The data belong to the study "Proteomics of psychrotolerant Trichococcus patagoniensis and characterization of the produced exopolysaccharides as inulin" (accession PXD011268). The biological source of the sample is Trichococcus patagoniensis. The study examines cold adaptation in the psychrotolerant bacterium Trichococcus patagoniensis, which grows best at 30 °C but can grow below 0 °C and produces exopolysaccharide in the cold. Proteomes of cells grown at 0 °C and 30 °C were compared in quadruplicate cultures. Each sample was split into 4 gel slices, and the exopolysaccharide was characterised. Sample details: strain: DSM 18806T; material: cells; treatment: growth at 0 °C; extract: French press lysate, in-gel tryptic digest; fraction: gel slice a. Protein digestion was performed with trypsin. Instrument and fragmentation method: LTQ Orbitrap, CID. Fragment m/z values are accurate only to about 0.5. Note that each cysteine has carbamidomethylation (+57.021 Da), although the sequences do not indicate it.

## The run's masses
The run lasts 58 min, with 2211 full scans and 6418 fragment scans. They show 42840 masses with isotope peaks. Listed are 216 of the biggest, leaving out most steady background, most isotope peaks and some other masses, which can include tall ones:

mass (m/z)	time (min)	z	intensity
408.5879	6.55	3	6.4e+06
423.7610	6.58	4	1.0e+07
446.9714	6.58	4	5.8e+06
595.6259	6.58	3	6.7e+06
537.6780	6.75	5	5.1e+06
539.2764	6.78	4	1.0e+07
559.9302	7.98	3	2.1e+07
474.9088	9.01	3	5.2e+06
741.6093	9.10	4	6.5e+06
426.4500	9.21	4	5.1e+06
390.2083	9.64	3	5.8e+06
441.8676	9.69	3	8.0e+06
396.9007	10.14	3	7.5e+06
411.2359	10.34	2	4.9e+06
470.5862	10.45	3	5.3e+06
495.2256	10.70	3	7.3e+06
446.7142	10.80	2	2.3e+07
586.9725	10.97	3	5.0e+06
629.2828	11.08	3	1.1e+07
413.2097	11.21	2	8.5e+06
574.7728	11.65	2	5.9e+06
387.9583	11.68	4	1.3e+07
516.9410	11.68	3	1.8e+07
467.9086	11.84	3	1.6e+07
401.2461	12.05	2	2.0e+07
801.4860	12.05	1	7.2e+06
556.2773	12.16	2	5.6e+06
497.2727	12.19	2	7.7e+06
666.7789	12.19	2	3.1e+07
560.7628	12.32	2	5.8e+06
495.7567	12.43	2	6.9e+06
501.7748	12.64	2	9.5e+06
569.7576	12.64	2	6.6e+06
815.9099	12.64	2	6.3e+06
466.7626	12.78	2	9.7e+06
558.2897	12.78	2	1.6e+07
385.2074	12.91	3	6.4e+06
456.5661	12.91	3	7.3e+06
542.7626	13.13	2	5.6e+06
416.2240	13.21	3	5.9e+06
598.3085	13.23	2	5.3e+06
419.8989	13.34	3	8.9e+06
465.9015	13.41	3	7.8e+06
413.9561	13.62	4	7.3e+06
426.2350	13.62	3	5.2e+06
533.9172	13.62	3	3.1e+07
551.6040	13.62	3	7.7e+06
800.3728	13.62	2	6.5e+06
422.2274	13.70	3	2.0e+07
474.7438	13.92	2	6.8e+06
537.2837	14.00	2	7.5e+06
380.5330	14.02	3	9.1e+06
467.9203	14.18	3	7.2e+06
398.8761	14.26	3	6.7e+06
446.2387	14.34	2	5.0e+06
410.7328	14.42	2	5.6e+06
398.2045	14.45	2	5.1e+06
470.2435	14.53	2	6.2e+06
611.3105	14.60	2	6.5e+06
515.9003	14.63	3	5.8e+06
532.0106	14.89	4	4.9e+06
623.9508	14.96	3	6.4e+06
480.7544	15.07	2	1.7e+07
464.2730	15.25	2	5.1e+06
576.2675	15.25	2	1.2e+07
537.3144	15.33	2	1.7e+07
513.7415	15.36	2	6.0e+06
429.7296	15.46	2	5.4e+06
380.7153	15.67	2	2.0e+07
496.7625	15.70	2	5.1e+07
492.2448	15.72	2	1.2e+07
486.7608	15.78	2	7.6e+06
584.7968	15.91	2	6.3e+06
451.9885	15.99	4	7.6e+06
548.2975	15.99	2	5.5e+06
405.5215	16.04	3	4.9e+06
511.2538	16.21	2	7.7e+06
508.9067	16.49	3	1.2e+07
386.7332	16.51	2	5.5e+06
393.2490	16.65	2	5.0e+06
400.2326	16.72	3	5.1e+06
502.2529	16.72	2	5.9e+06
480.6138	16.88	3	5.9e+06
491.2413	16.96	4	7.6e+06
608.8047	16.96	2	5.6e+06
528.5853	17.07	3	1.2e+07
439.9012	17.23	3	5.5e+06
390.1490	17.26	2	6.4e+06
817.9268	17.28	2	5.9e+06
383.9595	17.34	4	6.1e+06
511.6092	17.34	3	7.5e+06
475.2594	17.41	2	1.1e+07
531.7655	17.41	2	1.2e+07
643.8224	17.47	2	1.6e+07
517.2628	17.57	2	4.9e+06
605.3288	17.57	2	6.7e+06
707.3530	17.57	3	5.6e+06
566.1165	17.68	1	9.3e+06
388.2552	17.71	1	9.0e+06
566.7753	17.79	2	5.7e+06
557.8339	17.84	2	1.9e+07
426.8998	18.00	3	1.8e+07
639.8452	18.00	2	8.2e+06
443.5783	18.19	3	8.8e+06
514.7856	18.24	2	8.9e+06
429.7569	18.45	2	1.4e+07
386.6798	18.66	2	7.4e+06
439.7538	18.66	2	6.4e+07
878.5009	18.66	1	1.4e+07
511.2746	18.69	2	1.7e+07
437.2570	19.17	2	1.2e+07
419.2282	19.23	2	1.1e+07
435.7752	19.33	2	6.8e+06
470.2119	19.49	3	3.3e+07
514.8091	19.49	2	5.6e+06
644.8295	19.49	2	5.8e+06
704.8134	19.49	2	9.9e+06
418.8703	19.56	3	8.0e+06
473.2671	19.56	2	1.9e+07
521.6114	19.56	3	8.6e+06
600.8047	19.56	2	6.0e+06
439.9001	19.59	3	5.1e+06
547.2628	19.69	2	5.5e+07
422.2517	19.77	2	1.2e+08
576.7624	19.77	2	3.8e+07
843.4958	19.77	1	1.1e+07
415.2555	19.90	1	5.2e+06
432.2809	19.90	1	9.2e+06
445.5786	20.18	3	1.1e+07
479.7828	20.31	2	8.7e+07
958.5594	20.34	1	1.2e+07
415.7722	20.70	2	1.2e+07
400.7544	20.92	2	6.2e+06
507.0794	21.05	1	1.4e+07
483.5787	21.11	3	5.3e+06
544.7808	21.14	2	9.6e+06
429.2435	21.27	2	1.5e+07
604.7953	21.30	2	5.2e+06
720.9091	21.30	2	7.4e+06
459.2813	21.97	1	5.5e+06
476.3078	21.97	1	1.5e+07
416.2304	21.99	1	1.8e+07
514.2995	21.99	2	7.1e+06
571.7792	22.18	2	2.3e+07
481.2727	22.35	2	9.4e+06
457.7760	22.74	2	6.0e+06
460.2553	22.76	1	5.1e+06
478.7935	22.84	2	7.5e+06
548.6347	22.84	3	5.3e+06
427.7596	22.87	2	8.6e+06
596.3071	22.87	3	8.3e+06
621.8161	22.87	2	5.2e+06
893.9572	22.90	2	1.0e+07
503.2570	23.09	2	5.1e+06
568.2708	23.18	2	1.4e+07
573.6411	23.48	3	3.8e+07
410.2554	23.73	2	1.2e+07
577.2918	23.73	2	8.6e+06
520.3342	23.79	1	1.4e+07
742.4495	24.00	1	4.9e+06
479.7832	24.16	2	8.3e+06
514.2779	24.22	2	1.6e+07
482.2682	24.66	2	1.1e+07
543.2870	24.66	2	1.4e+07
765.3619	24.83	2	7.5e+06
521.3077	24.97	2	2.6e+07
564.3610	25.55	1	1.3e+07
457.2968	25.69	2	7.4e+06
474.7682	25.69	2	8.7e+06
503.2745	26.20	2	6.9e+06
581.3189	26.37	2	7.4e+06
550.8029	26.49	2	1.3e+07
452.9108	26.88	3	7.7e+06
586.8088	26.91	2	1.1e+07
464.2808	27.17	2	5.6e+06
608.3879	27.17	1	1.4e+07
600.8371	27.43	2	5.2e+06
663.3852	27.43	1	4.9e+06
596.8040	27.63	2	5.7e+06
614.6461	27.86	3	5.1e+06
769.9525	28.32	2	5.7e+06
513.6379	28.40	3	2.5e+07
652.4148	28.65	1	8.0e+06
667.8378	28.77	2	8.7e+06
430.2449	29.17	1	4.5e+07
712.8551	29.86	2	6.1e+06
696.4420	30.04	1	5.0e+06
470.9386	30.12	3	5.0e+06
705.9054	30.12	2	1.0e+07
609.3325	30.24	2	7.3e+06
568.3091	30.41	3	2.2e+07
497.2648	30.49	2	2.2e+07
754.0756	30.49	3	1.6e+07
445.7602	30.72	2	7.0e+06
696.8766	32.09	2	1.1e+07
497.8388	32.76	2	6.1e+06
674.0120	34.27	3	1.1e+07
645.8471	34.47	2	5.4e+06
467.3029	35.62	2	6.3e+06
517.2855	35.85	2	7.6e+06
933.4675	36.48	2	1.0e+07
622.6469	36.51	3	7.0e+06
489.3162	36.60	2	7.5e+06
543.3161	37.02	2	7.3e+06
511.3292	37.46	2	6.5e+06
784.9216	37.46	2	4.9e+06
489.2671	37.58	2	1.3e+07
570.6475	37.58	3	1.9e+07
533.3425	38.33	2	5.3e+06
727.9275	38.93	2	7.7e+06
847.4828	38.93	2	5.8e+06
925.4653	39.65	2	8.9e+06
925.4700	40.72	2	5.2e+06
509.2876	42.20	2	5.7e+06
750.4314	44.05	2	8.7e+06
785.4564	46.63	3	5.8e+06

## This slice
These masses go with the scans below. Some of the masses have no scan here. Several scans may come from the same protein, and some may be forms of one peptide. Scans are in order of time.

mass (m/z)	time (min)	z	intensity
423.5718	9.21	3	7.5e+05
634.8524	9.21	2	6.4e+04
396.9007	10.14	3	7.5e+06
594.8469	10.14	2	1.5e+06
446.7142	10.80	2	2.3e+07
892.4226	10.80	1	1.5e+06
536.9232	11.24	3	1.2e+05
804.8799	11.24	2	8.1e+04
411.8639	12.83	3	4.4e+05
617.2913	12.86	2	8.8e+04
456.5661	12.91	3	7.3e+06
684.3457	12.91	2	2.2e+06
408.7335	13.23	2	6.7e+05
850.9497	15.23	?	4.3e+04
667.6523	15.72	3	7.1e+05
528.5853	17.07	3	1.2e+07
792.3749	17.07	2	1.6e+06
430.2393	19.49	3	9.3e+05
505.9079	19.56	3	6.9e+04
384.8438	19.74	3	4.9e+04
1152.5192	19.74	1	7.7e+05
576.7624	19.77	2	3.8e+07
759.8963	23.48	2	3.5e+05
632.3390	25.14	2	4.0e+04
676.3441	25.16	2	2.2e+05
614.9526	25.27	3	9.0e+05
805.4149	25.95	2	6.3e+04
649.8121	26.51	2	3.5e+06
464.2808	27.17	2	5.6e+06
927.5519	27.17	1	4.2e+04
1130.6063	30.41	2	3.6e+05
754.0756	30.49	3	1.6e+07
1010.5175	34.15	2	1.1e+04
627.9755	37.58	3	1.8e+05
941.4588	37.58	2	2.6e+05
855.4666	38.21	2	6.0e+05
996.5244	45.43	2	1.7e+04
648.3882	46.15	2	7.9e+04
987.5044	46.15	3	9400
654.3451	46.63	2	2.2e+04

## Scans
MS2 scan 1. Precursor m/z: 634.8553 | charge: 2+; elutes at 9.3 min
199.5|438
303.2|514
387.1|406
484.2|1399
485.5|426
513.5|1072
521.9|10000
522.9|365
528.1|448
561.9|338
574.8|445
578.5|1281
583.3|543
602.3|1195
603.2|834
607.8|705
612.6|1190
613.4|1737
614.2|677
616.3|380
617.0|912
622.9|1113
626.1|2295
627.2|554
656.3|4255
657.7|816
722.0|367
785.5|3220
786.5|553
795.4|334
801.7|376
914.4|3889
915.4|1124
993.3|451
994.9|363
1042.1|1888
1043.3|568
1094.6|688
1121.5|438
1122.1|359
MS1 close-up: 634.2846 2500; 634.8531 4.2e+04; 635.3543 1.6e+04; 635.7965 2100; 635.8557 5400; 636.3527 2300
First choice: LIKEEPQQQR (0.99)
Source protein: Endonuclease MutS2 (mutS2, A0A2T5IKL5)
Interpreted peaks: y2 = 303.2, y5 = 656.3, y6 = 785.5, y7 = 914.4, y8 2+ = 521.9, y9 2+ = 578.5, b4 = 484.2, b5 = 613.4, b9 = 1094.6, precursor-H2O 2+ = 626.1, b5 isotope = 614.2, y6 isotope = 786.5, y7 isotope = 915.4

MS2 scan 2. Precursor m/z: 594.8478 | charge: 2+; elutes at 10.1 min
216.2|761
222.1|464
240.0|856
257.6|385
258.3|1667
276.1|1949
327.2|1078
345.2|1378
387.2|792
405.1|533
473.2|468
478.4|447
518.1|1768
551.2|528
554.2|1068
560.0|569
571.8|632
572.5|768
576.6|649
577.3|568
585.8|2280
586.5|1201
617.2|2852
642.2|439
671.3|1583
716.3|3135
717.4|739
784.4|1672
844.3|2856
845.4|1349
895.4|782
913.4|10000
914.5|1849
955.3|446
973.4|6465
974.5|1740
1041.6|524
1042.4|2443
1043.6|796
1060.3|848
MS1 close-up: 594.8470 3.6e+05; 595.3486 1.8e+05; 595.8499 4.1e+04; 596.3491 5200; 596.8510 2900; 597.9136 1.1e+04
First choice: SKEKVVLEEK (0.99)
Source protein: Aldehyde-alcohol dehydrogenase (C8U37_1337, A0A2T5I843)
Interpreted peaks: y2 = 276.1, y3 = 405.1, y4 = 518.1, y5 = 617.2, y6 = 716.3, y7 = 844.3, y8 = 973.4, y9 2+ = 551.2, b2 = 216.2, b3 = 345.2, b4 = 473.2, b6 = 671.3, b7 = 784.4, b8 = 913.4, b9 = 1042.4, y3-H2O = 387.2, y8-H2O 2+ = 478.4, b5-H2O = 554.2, b8-H2O = 895.4, precursor-H2O 2+ = 585.8, precursor-NH3 2+ = 586.5, y6 isotope = 717.4, y7 isotope = 845.4, b8 isotope = 914.5, y8 isotope = 974.5, b9 isotope = 1043.6

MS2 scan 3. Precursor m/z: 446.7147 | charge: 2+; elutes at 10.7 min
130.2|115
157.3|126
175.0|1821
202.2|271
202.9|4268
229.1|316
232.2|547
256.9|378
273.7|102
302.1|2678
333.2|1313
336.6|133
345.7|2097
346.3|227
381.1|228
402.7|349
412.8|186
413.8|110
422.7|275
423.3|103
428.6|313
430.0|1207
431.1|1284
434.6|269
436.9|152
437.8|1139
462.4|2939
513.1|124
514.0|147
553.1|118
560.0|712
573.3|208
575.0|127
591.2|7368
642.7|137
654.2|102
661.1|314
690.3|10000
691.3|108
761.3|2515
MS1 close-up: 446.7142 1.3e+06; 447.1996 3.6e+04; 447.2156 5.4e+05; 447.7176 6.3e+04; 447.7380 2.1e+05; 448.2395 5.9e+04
First choice: MAVEETGR (0.99)
Source protein: Aldehyde-alcohol dehydrogenase (C8U37_1337, A0A2T5I843)
Interpreted peaks: y2 = 232.2, y3 = 333.2, y4 = 462.4, y5 = 591.2, y6 = 690.3, y6 2+ = 345.7, y7 = 761.3, y7 2+ = 381.1, b2 = 202.9, b3 = 302.1, b4 = 431.1, b5 = 560.0, b6 = 661.1, y5-H2O = 573.3, y1 or a2 = 175.0, precursor-H2O 2+ = 437.8, y6 isotope = 691.3

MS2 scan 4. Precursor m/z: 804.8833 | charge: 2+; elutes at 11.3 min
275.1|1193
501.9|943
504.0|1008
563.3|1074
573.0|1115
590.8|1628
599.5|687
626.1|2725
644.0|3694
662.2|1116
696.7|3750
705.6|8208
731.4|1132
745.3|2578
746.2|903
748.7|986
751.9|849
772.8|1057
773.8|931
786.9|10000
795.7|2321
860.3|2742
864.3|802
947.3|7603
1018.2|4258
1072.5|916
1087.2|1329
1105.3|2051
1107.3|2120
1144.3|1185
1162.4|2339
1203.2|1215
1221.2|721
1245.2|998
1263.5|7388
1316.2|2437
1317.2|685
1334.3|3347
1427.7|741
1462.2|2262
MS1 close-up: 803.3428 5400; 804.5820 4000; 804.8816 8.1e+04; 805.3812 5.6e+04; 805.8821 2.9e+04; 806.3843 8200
First choice: VVM(ox)TGSASDNENLQK (0.99)
Source protein: Type I restriction enzyme endonuclease subunit (C8U37_10870, A0A2T5IL25)
Interpreted peaks: y2 = 275.1, y6 = 745.3, y7 = 860.3, y8 = 947.3, y9 = 1018.2, y10 = 1105.3, y11 = 1162.4, y12 = 1263.5, y13 2+ = 705.6, b5 = 504.0, b7 = 662.2, b9 = 864.3, b11 = 1107.3, b12 = 1221.2, b13 = 1334.3, y11-H2O = 1144.3, y13-H2O 2+ = 696.7, b8-H2O = 731.4, a6 = 563.3, b6-H2O or y11-H2O 2+ = 573.0, precursor-H2O 2+ = 795.7, y6 isotope = 746.2

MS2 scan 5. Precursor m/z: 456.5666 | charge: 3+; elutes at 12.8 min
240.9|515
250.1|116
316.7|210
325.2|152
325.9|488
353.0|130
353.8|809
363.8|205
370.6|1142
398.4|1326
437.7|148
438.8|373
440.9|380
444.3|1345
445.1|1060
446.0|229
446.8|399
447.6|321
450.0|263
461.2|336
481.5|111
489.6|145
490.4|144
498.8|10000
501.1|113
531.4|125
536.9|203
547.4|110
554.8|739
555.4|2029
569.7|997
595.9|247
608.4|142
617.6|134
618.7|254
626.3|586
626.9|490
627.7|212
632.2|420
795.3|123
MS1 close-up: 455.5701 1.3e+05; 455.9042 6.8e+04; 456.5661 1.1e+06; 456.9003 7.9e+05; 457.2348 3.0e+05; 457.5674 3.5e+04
First choice: EEISNYTGKAQK (0.99)
Source protein: Aldehyde-alcohol dehydrogenase (C8U37_1337, A0A2T5I843)
Interpreted peaks: y6 2+ = 316.7, y7 2+ = 398.4, y9 2+ = 498.8, y10 2+ = 555.4, y10 3+ = 370.6, b8-H2O 2+ = 438.8

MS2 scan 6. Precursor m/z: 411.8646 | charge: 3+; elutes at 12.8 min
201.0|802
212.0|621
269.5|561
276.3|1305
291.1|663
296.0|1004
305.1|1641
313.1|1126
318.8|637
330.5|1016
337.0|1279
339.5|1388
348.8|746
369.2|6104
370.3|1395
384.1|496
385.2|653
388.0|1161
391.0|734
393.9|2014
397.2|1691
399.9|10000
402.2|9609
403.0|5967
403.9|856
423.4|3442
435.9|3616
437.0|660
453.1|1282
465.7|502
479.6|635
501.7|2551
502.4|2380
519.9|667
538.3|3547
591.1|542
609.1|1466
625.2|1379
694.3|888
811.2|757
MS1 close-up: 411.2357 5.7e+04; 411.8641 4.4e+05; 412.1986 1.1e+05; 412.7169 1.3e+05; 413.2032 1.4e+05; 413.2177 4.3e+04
First choice: YKETSSDFTR (0.90)
Source protein: UvrABC system protein A (uvrA, A0A2T5IMH8)
Interpreted peaks: y2 = 276.3, y3 = 423.4, y4 = 538.3, y5 = 625.2, y5 2+ = 313.1, b5 2+ = 305.1, b6 2+ = 348.8, b8 2+ = 479.6, b7-H2O 2+ = 397.2

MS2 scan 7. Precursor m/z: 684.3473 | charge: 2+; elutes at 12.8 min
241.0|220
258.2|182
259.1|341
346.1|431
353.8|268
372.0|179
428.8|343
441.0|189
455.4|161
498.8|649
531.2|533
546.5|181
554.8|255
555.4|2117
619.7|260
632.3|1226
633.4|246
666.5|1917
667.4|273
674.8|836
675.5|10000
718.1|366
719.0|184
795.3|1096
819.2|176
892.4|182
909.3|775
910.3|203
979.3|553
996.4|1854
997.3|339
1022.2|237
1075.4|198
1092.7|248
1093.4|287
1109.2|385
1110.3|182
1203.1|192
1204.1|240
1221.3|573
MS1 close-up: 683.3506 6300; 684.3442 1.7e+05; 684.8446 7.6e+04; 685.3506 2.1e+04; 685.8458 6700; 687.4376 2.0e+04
First choice: EEISNYTGKAQK (0.99)
Source protein: Aldehyde-alcohol dehydrogenase (C8U37_1337, A0A2T5I843)
Interpreted peaks: y3 = 346.1, y5 = 531.2, y6 = 632.3, y7 = 795.3, y8 = 909.3, y9 = 996.4, y9 2+ = 498.8, y10 2+ = 555.4, y11 2+ = 619.7, b2 = 259.1, b10 = 1093.4, y9-NH3 = 979.3, b2-H2O = 241.0, b6-H2O = 718.1, b10-H2O = 1075.4, precursor-H2O 2+ = 675.5, y6 isotope = 633.4, b6-H2O isotope = 719.0, y8 isotope = 910.3, y9 isotope = 997.3

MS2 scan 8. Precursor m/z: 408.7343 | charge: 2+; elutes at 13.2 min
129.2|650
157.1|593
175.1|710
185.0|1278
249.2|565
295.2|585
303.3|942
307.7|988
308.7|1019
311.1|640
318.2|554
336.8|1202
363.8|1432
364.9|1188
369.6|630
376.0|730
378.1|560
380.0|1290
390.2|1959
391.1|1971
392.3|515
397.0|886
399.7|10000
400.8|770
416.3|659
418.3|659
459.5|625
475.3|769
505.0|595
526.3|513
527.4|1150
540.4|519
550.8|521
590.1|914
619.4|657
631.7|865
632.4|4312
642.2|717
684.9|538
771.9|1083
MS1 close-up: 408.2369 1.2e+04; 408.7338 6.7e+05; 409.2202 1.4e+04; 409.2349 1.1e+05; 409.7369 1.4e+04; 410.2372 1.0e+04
First choice: LASELQR (0.85)
Source protein: UvrABC system protein A (uvrA, A0A2T5IMH8)
Interpreted peaks: y1 = 175.1, y2 = 303.3, y3 = 416.3, y5 = 632.4, b2 = 185.0, b6 = 642.2, y5-H2O 2+ = 307.7, precursor-H2O 2+ = 399.7

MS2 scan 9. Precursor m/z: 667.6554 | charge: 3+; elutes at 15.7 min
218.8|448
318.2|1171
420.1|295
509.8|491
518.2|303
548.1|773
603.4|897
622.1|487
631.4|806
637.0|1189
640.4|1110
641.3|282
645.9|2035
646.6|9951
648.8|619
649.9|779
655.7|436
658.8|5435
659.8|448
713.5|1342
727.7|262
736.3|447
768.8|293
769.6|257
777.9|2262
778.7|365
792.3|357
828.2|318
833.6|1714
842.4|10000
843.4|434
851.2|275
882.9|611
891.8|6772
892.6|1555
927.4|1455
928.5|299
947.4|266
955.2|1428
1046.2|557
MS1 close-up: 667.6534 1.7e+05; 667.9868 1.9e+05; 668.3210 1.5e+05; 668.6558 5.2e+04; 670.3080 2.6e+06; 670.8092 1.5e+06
First choice: M(ox)AVEETGRGVYEDKCIK (0.99)
Source protein: Aldehyde-alcohol dehydrogenase (C8U37_1337, A0A2T5I843)
Interpreted peaks: y3 = 420.1, y4 = 548.1, y6 = 792.3, y7 = 955.2, y12 2+ = 713.5, y13 2+ = 777.9, y14 2+ = 842.4, y15 2+ = 891.8, y16 2+ = 927.4, b2 = 218.8, b10 = 1046.2, y13-H2O 2+ = 768.8, y15-H2O 2+ = 882.9, y14-H2O 2+ or y14-NH3 2+ = 833.6

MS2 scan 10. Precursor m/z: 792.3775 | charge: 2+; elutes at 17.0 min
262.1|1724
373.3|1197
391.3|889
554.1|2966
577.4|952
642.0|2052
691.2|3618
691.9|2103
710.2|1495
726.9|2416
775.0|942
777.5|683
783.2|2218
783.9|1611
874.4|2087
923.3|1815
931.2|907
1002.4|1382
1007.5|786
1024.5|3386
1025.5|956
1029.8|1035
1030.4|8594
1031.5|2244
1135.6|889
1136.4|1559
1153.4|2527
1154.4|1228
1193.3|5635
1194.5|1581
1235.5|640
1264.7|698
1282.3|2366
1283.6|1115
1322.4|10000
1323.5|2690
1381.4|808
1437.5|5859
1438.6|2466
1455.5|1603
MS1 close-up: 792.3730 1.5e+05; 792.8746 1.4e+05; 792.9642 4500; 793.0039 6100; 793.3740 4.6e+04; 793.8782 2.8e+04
Compared with scan 3, the neutral mass is about 691.33 Da heavier. Shifted by that mass: scan 3's y2 to 923.3 (y8 here), y3 to 1024.5 (y9 here), y4 to 1153.4 (y10 here), y5 to 1282.3 (y11 here), y6 to 1381.4 (y12 here).
First choice: MAVEETGRGVYEDK (0.99)
Source protein: Aldehyde-alcohol dehydrogenase (C8U37_1337, A0A2T5I843)
Interpreted peaks: y2 = 262.1, y3 = 391.3, y4 = 554.1, y6 = 710.2, y8 = 923.3, y9 = 1024.5, y10 = 1153.4, y10 2+ = 577.4, y11 = 1282.3, y11 2+ = 642.0, y12 = 1381.4, y12 2+ = 691.2, y13 2+ = 726.9, b8 = 874.4, b9 = 931.2, b10 = 1030.4, b11 = 1193.3, b12 = 1322.4, b13 = 1437.5, y9-NH3 = 1007.5, y10-H2O = 1135.6, y10-NH3 = 1136.4, y11-H2O = 1264.7, a10 = 1002.4, precursor-H2O 2+ = 783.2, y9 isotope = 1025.5, b10 isotope = 1031.5, y10 isotope = 1154.4, b11 isotope = 1194.5, b12 isotope = 1323.5, b13 isotope = 1438.6

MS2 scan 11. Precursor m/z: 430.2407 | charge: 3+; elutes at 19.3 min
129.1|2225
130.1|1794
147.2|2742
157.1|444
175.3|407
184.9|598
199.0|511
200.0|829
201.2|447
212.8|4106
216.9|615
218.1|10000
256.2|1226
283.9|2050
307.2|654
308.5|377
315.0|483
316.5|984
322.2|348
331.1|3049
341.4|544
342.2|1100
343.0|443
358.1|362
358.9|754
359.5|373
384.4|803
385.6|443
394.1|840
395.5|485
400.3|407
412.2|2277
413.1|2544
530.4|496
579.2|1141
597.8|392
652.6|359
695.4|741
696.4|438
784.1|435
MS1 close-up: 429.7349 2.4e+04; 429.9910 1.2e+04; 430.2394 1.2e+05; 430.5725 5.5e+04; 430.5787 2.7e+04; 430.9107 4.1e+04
First choice: none found

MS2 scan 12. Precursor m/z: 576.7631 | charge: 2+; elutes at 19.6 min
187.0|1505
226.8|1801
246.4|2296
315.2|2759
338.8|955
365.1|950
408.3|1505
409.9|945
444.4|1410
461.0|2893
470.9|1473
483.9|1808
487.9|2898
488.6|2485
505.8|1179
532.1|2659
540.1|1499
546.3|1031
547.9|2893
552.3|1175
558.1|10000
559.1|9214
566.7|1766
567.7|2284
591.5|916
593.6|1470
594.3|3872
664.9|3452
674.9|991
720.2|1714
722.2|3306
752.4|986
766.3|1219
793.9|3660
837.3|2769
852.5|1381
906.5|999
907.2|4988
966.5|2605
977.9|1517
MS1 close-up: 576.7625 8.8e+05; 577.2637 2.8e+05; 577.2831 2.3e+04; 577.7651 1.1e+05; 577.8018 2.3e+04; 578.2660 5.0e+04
First choice: ADEDYAEIAR (0.99)
Source protein: Aldehyde-alcohol dehydrogenase (C8U37_1337, A0A2T5I843)
Interpreted peaks: y4 = 487.9, y5 = 559.1, y6 = 722.2, y7 = 837.3, y8 = 966.5, y8 2+ = 483.9, b2 = 187.0, b5 = 594.3, b6 = 664.9, b7 = 793.9, b8 = 907.2, precursor-H2O 2+ = 567.7

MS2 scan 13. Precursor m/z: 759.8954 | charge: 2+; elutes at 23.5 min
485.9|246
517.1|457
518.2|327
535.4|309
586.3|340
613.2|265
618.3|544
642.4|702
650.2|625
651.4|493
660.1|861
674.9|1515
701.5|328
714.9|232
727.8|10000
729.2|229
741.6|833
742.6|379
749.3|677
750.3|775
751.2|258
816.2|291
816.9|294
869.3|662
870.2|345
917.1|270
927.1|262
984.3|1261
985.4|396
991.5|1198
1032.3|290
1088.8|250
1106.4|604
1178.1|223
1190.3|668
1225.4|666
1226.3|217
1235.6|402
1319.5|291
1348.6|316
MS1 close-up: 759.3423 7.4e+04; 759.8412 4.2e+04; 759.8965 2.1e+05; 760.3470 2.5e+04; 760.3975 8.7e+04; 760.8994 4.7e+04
First choice: GIIEDNKVDQIM(ox)K (0.99)
Source protein: Aldehyde-alcohol dehydrogenase (C8U37_1337, A0A2T5I843)
Interpreted peaks: y5 = 650.2, y6 = 749.3, y8 = 991.5, y9 = 1106.4, y10 = 1235.6, y10 2+ = 618.3, y11 = 1348.6, y11 2+ = 674.9, b8 = 869.3, b9 = 984.3, b11 = 1225.4, y4-H2O = 517.1, b8 isotope = 870.2, b9 isotope = 985.4, b11 isotope = 1226.3

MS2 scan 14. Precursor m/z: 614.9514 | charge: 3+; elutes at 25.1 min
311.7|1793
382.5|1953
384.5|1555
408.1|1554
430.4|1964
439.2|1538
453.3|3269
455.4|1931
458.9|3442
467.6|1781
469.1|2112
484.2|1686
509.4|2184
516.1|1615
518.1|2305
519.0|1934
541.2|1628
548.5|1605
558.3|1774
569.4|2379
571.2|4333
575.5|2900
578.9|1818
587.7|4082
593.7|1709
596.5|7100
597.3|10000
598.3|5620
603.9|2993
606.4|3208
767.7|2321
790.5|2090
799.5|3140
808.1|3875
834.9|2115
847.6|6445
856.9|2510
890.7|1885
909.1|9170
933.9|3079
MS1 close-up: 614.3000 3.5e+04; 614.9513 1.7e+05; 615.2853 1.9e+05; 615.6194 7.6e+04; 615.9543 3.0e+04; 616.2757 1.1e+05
First choice: MNFKDQGITDEM(ox)LER (0.99)
Source protein: Aldehyde-alcohol dehydrogenase (C8U37_1337, A0A2T5I843)
Interpreted peaks: y6 = 808.1, y7 2+ = 455.4, y13 2+ = 799.5, y14 2+ = 856.9, b8 2+ = 467.6, b9 2+ = 518.1, b14 2+ = 834.9, b8-H2O 2+ = 458.9, b9-H2O 2+ = 509.4

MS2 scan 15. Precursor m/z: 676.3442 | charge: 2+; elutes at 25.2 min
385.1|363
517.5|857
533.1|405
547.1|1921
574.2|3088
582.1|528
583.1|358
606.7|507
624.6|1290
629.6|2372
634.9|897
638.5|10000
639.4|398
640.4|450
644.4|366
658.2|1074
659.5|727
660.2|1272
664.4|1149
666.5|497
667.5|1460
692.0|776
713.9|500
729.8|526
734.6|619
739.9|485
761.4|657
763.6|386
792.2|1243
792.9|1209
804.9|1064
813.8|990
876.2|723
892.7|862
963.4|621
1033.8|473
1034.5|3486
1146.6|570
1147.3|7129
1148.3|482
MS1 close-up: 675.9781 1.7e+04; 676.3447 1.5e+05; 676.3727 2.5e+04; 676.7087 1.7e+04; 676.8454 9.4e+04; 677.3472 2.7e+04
First choice: KAM(ox)SIITDSAIEG (0.99)
Source protein: Trigger factor (tig, A0A2T5ILQ5)
Interpreted peaks: y7 = 692.0, y8 = 804.9, b5 = 547.1, b6 = 660.2, b7 = 761.4, b8 = 876.2, b9 = 963.4, b10 = 1034.5, b11 = 1147.3, b11 2+ = 574.2, b12 2+ = 638.5, precursor-H2O 2+ = 667.5, b11 isotope = 1148.3

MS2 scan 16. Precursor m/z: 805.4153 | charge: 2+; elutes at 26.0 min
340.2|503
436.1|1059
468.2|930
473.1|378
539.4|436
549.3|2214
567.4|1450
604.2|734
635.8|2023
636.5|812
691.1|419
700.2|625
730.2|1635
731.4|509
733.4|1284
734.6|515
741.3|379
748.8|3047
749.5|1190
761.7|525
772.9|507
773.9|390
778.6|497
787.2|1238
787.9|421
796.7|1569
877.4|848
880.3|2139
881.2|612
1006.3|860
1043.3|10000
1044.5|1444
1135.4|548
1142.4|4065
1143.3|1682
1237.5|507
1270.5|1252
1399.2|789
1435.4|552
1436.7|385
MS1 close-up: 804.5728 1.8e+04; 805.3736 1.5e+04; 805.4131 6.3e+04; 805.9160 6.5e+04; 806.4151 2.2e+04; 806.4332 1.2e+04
First choice: LPEKVYFEENSVR (0.99)
Source protein: Aldehyde-alcohol dehydrogenase (C8U37_1337, A0A2T5I843)
Interpreted peaks: y5 = 604.2, y6 = 733.4, y7 = 880.3, y8 = 1043.3, y9 = 1142.4, y10 = 1270.5, y10 2+ = 635.8, y11 2+ = 700.2, y12 2+ = 748.8, b3 = 340.2, b4 = 468.2, b5 = 567.4, b6 = 730.2, b7 = 877.4, b8 = 1006.3, b9 = 1135.4, b12 = 1435.4, b5-H2O = 549.3, y6 isotope = 734.6, y7 isotope = 881.2, y8 isotope = 1044.5, y9 isotope = 1143.3

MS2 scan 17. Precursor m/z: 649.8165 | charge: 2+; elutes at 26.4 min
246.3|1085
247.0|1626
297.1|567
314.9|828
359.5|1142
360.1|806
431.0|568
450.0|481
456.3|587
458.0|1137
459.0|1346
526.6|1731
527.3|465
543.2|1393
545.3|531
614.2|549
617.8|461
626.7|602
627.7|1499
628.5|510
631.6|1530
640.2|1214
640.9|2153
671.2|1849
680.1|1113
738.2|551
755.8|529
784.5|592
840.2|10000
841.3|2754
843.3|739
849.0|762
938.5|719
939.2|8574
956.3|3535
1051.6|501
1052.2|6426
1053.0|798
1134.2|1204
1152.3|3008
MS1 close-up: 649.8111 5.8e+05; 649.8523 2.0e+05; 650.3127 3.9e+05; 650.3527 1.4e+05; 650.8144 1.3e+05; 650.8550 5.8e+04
First choice: VFIVCDDGM(ox)VK (0.99)
Source protein: Aldehyde-alcohol dehydrogenase (C8U37_1337, A0A2T5I843)
Interpreted peaks: y2 = 246.3, y4 = 450.0, y6 = 680.1, y7 = 840.2, y8 = 939.2, y9 = 1052.2, y9 2+ = 526.6, b2 = 247.0, b3 = 360.1, b4 = 459.0, b7 = 849.0, b10 = 1152.3, b10-H2O = 1134.2, a4 = 431.0, precursor-H2O 2+ = 640.9, y7 isotope = 841.3

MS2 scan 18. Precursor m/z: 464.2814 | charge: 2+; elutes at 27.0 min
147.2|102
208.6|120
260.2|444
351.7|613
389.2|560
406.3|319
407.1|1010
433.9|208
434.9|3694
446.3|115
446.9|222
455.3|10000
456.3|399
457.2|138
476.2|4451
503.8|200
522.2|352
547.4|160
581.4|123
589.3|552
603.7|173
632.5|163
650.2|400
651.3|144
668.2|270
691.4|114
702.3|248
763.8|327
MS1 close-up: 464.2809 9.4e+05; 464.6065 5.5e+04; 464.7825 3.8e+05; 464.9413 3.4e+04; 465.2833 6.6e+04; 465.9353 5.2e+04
First choice: QPLISELK (0.99)
Source protein: Aldehyde-alcohol dehydrogenase (C8U37_1337, A0A2T5I843)
Interpreted peaks: y2 = 260.2, y3 = 389.2, y4 = 476.2, y5 = 589.3, y6 = 702.3, y6 2+ = 351.7, b6 = 668.2, b5-NH3 = 522.2, b6-H2O = 650.2, precursor-H2O 2+ = 455.3

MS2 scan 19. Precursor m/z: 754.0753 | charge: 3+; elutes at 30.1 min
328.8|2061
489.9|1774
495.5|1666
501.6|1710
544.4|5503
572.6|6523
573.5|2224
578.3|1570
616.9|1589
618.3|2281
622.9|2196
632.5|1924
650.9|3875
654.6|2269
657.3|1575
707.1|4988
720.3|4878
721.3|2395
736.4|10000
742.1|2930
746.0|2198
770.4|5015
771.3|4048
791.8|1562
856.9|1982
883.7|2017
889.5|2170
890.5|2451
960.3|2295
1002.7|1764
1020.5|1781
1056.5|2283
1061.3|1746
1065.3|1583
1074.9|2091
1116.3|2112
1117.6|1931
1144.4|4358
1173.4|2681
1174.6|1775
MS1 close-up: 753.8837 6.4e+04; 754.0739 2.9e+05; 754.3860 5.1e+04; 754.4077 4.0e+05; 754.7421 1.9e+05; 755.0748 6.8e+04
First choice: AAYSTGKPALGVGPGNVPAYIEK (0.90)
Source protein: Aldehyde-alcohol dehydrogenase (C8U37_1337, A0A2T5I843)
Interpreted peaks: y6 = 720.3, y10 2+ = 544.4, y11 = 1144.4, y11 2+ = 572.6, y13 2+ = 650.9, y14 2+ = 707.1, y16 2+ = 791.8, y18 2+ = 883.7, b10 = 960.3, b12 = 1116.3, b13 = 1173.4, b17 2+ = 770.4, b13-H2O 2+ = 578.3

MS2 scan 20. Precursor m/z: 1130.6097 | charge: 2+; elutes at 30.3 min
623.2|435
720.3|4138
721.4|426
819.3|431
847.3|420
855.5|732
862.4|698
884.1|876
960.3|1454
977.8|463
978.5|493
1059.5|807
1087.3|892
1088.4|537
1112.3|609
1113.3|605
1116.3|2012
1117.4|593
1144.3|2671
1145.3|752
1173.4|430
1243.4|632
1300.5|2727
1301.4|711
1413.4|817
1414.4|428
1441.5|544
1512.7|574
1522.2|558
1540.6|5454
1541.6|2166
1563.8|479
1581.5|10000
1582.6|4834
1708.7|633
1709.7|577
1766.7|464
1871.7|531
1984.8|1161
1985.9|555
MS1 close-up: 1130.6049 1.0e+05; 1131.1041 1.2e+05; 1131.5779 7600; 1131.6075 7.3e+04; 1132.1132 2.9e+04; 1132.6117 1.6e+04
Same neutral mass as scan 19, at another charge and at about the same time. Recurring here: scan 19's b10, b12, b13, y6, y11 and y18 2+.
First choice: AAYSTGKPALGVGPGNVPAYIEK (0.99)
Source protein: Aldehyde-alcohol dehydrogenase (C8U37_1337, A0A2T5I843)
Interpreted peaks: y5 = 623.2, y6 = 720.3, y10 = 1087.3, y11 = 1144.3, y12 = 1243.4, y13 = 1300.5, y14 = 1413.4, y16 = 1581.5, y17 2+ = 855.5, y18 = 1766.7, y18 2+ = 884.1, y20 2+ = 977.8, y21 2+ = 1059.5, b9 = 847.3, b10 = 960.3, b12 = 1116.3, b13 = 1173.4, b16 = 1441.5, b17 = 1540.6, b19 = 1708.7, b20 = 1871.7, b21 = 1984.8, y16-H2O = 1563.8, a17 = 1512.7, y6 isotope = 721.4, b12 isotope = 1117.4, y11 isotope = 1145.3, y13 isotope = 1301.4, y14 isotope = 1414.4, b17 isotope = 1541.6, y16 isotope = 1582.6, b21 isotope = 1985.9

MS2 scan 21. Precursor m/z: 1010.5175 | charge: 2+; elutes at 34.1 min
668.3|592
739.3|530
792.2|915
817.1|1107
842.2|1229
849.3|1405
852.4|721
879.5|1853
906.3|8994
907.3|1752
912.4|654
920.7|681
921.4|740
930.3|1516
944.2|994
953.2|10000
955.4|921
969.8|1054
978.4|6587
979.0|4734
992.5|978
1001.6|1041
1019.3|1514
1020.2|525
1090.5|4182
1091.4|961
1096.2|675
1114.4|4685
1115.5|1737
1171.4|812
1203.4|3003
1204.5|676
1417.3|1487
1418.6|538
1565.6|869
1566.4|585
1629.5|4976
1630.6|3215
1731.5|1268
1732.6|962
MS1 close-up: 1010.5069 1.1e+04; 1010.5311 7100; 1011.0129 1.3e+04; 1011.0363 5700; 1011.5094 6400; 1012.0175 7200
First choice: DFKPDTIIAIGGGSPM(ox)DAAK (0.99)
Source protein: Aldehyde-alcohol dehydrogenase (C8U37_1337, A0A2T5I843)
Interpreted peaks: y8 = 792.2, y9 = 849.3, y10 = 906.3, y11 = 1019.3, y12 = 1090.5, y13 = 1203.4, y15 = 1417.3, y17 = 1629.5, y18 2+ = 879.5, y19 2+ = 953.2, b7 = 817.1, b8 = 930.3, b10 = 1114.4, b11 = 1171.4, b17 = 1731.5, b8-H2O = 912.4, b10-H2O = 1096.2, y10 isotope = 907.3, y11 isotope = 1020.2, y12 isotope = 1091.4, b10 isotope = 1115.5, y13 isotope = 1204.5, y17 isotope = 1630.6, b17 isotope = 1732.6

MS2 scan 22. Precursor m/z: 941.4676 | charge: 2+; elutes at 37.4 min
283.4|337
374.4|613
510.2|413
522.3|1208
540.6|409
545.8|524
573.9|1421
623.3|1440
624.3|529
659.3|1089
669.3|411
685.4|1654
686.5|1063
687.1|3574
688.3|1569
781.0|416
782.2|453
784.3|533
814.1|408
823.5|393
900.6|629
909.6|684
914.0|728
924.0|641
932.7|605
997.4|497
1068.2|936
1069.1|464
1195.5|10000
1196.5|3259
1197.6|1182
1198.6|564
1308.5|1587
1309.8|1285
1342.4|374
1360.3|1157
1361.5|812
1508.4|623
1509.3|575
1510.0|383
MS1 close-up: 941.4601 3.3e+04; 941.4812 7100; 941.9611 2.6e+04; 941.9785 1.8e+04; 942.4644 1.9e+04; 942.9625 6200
First choice: M(ox)LIAELPGVGAEYPM(diox)SR (0.85)
Source protein: Aldehyde-alcohol dehydrogenase (C8U37_1337, A0A2T5I843)
Interpreted peaks: y4 = 522.3, y5 = 685.4, y6 = 814.1, y11 = 1195.5, y12 = 1308.5, b5 = 573.9, b6 = 687.1, b7 = 784.3, b10 = 997.4, b11 = 1068.2, b13 = 1360.3, b6-H2O = 669.3, b8-H2O = 823.5, a6 = 659.3, b6 isotope = 688.3, b11 isotope = 1069.1, y11 isotope = 1196.5

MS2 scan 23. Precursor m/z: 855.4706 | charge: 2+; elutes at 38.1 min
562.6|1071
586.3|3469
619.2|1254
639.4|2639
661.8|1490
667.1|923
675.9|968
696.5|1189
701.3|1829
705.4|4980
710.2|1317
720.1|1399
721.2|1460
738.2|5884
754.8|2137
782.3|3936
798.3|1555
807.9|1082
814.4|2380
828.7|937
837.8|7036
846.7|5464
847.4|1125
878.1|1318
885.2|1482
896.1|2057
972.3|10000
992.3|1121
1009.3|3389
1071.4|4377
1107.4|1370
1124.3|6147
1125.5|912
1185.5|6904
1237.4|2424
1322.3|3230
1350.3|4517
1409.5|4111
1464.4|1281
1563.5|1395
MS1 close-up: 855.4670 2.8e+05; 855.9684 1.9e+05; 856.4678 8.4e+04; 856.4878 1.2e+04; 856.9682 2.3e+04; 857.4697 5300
First choice: NSVSHNVSALDLLNVK (0.99)
Source protein: Aldehyde-alcohol dehydrogenase (C8U37_1337, A0A2T5I843)
Interpreted peaks: y5 = 586.3, y6 = 701.3, y7 = 814.4, y8 = 885.2, y9 = 972.3, y10 = 1071.4, y11 = 1185.5, y12 = 1322.3, y12 2+ = 661.8, y13 = 1409.5, y13 2+ = 705.4, y14 2+ = 754.8, y15 2+ = 798.3, b7 = 738.2, b9 = 896.1, b10 = 1009.3, b11 = 1124.3, b11 2+ = 562.6, b12 = 1237.4, b12 2+ = 619.2, b13 = 1350.3, b13 2+ = 675.9, b14 = 1464.4, b15 = 1563.5, b15 2+ = 782.3, b7-H2O = 720.1, b7-NH3 = 721.2, b9-H2O = 878.1, b10-NH3 = 992.3, b11-NH3 = 1107.4, a7 = 710.2, precursor-H2O 2+ = 846.7

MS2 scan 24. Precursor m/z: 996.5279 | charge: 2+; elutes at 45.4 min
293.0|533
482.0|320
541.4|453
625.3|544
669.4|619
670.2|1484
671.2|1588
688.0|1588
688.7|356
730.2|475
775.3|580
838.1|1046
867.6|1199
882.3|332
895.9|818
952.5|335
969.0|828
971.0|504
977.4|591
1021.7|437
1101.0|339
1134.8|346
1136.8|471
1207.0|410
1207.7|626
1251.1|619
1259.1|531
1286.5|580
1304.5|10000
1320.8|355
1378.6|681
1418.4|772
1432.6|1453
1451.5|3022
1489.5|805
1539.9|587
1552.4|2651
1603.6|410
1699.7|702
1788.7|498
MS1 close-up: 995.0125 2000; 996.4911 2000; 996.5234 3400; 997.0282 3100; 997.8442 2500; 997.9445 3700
First choice: unknown

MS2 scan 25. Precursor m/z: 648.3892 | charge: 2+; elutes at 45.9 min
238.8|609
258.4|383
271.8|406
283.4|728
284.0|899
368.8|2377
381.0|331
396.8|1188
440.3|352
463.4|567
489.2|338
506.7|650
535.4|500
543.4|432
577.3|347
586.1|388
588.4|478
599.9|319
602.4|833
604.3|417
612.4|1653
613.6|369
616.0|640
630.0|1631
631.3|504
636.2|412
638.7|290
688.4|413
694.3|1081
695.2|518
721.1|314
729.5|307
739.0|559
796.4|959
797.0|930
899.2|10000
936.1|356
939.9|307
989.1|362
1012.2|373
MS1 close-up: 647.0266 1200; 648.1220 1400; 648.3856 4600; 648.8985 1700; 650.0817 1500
First choice: LGLIPSIIDQAR (0.85)
Source protein: Endonuclease MutS2 (mutS2, A0A2T5IKL5)
Interpreted peaks: y4 = 489.2, y5 = 602.4, y8 = 899.2, y9 2+ = 506.7, b3 = 284.0, b7 = 694.3, b7 isotope = 695.2

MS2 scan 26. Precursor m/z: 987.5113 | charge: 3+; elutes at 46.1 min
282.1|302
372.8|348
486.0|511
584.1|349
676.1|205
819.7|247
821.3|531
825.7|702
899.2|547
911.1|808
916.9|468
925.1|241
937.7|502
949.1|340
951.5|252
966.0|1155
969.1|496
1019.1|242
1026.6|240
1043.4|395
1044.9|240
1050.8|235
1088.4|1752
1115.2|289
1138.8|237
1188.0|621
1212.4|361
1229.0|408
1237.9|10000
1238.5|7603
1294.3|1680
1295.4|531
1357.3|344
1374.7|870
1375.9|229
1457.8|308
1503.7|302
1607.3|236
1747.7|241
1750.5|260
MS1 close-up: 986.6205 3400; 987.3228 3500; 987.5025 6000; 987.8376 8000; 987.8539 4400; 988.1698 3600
First choice: LVCIPTTSGTGSEVTPFAVITDSETHIK (0.90)
Source protein: Aldehyde-alcohol dehydrogenase (C8U37_1337, A0A2T5I843)
Interpreted peaks: y9 = 1043.4, y13 = 1457.8, y17 2+ = 937.7, y18 2+ = 966.0, y20 2+ = 1044.9, y21 2+ = 1088.4, y22 2+ = 1138.8, y24 2+ = 1237.9, y24 3+ = 825.7, y25 2+ = 1294.3, y26 2+ = 1374.7, y26 3+ = 916.9, b4 = 486.0, b15 = 1503.7, b17 = 1747.7, y24-H2O 2+ = 1229.0

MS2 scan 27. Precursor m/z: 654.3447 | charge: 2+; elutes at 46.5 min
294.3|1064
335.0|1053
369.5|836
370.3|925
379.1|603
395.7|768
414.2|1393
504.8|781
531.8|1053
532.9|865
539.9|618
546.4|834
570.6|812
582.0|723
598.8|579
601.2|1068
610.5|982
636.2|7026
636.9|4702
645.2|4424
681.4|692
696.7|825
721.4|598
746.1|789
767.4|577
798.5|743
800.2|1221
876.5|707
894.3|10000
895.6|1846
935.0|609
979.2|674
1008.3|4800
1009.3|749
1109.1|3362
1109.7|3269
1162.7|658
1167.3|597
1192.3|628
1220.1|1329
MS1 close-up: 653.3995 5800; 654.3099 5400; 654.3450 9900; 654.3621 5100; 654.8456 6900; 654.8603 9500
First choice: PTTNPTSTTIFK (0.99)
Source protein: Aldehyde-alcohol dehydrogenase (C8U37_1337, A0A2T5I843)
Interpreted peaks: y2 = 294.3, y8 = 894.3, y9 = 1008.3, y9 2+ = 504.8, y10 = 1109.1, b4 = 414.2, b8 = 800.2, y8-H2O = 876.5, y10-H2O 2+ = 546.4, b7-H2O = 681.4, precursor-H2O 2+ = 645.2, y9 isotope = 1009.3

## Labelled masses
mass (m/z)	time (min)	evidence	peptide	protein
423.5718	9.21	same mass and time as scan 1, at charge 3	LIKEEPQQQR	mutS2
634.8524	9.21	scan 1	LIKEEPQQQR	mutS2
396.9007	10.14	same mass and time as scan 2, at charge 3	SKEKVVLEEK	Aldehyde-alcohol dehydrogenase (A0A2T5I843)
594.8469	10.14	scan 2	SKEKVVLEEK	Aldehyde-alcohol dehydrogenase (A0A2T5I843)
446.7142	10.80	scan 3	MAVEETGR	Aldehyde-alcohol dehydrogenase (A0A2T5I843)
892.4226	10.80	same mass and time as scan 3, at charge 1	MAVEETGR	Aldehyde-alcohol dehydrogenase (A0A2T5I843)
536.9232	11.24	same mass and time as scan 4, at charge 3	VVM(ox)TGSASDNENLQK	Type I restriction enzyme endonuclease subunit (A0A2T5IL25)
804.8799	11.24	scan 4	VVM(ox)TGSASDNENLQK	Type I restriction enzyme endonuclease subunit (A0A2T5IL25)
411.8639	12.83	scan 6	YKETSSDFTR	uvrA
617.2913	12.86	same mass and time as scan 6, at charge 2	YKETSSDFTR	uvrA
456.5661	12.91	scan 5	EEISNYTGKAQK	Aldehyde-alcohol dehydrogenase (A0A2T5I843)
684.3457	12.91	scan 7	EEISNYTGKAQK	Aldehyde-alcohol dehydrogenase (A0A2T5I843)
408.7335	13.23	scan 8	LASELQR	uvrA
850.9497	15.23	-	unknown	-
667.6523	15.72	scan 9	M(ox)AVEETGRGVYEDKCIK	Aldehyde-alcohol dehydrogenase (A0A2T5I843)
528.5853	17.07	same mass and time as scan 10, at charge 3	MAVEETGRGVYEDK	Aldehyde-alcohol dehydrogenase (A0A2T5I843)
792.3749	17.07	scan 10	MAVEETGRGVYEDK	Aldehyde-alcohol dehydrogenase (A0A2T5I843)
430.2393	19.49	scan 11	unknown	-
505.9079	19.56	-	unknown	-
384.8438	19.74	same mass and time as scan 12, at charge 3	ADEDYAEIAR	Aldehyde-alcohol dehydrogenase (A0A2T5I843)
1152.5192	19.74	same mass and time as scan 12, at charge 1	ADEDYAEIAR	Aldehyde-alcohol dehydrogenase (A0A2T5I843)
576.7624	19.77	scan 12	ADEDYAEIAR	Aldehyde-alcohol dehydrogenase (A0A2T5I843)
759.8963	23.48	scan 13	GIIEDNKVDQIM(ox)K	Aldehyde-alcohol dehydrogenase (A0A2T5I843)
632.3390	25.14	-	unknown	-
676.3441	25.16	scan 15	KAM(ox)SIITDSAIEG	tig
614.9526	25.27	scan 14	MNFKDQGITDEM(ox)LER	Aldehyde-alcohol dehydrogenase (A0A2T5I843)
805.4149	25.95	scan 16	LPEKVYFEENSVR	Aldehyde-alcohol dehydrogenase (A0A2T5I843)
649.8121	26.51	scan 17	VFIVCDDGM(ox)VK	Aldehyde-alcohol dehydrogenase (A0A2T5I843)
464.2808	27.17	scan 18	QPLISELK	Aldehyde-alcohol dehydrogenase (A0A2T5I843)
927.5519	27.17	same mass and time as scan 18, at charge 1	QPLISELK	Aldehyde-alcohol dehydrogenase (A0A2T5I843)
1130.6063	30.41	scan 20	AAYSTGKPALGVGPGNVPAYIEK	Aldehyde-alcohol dehydrogenase (A0A2T5I843)
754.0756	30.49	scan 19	AAYSTGKPALGVGPGNVPAYIEK	Aldehyde-alcohol dehydrogenase (A0A2T5I843)
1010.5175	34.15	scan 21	DFKPDTIIAIGGGSPM(ox)DAAK	Aldehyde-alcohol dehydrogenase (A0A2T5I843)
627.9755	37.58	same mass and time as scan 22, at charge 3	M(ox)LIAELPGVGAEYPM(diox)SR	Aldehyde-alcohol dehydrogenase (A0A2T5I843)
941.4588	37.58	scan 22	M(ox)LIAELPGVGAEYPM(diox)SR	Aldehyde-alcohol dehydrogenase (A0A2T5I843)
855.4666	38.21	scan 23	NSVSHNVSALDLLNVK	Aldehyde-alcohol dehydrogenase (A0A2T5I843)
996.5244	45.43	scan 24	unknown	-
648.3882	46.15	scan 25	LGLIPSIIDQAR	mutS2
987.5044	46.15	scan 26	LVCIPTTSGTGSEVTPFAVITDSETHIK	Aldehyde-alcohol dehydrogenase (A0A2T5I843)
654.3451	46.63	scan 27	PTTNPTSTTIFK	Aldehyde-alcohol dehydrogenase (A0A2T5I843)

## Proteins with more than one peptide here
- Scans 1 and 25: 2 peptides of Endonuclease MutS2 (mutS2, A0A2T5IKL5). These scans cover residues 497-508 and 686-695 of its 791 residues.
- Scans 2, 3, 5, 7, 9, 10, 12, 13, 14, 16, 17, 18, 19, 20, 21, 22, 23, 26 and 27: 17 peptides of Aldehyde-alcohol dehydrogenase (C8U37_1337, A0A2T5I843). These scans cover residues 2-11, 19-30, 64-80, 99-111, 124-135, 213-235, 332-348, 437-452, 466-478, 489-499, 543-562, 600-627, 776-785, 816-830 and 851-858 of its 867 residues.
- Scans 6 and 8: 2 peptides of UvrABC system protein A (uvrA, A0A2T5IMH8). These scans cover residues 385-394 and 838-844 of its 949 residues.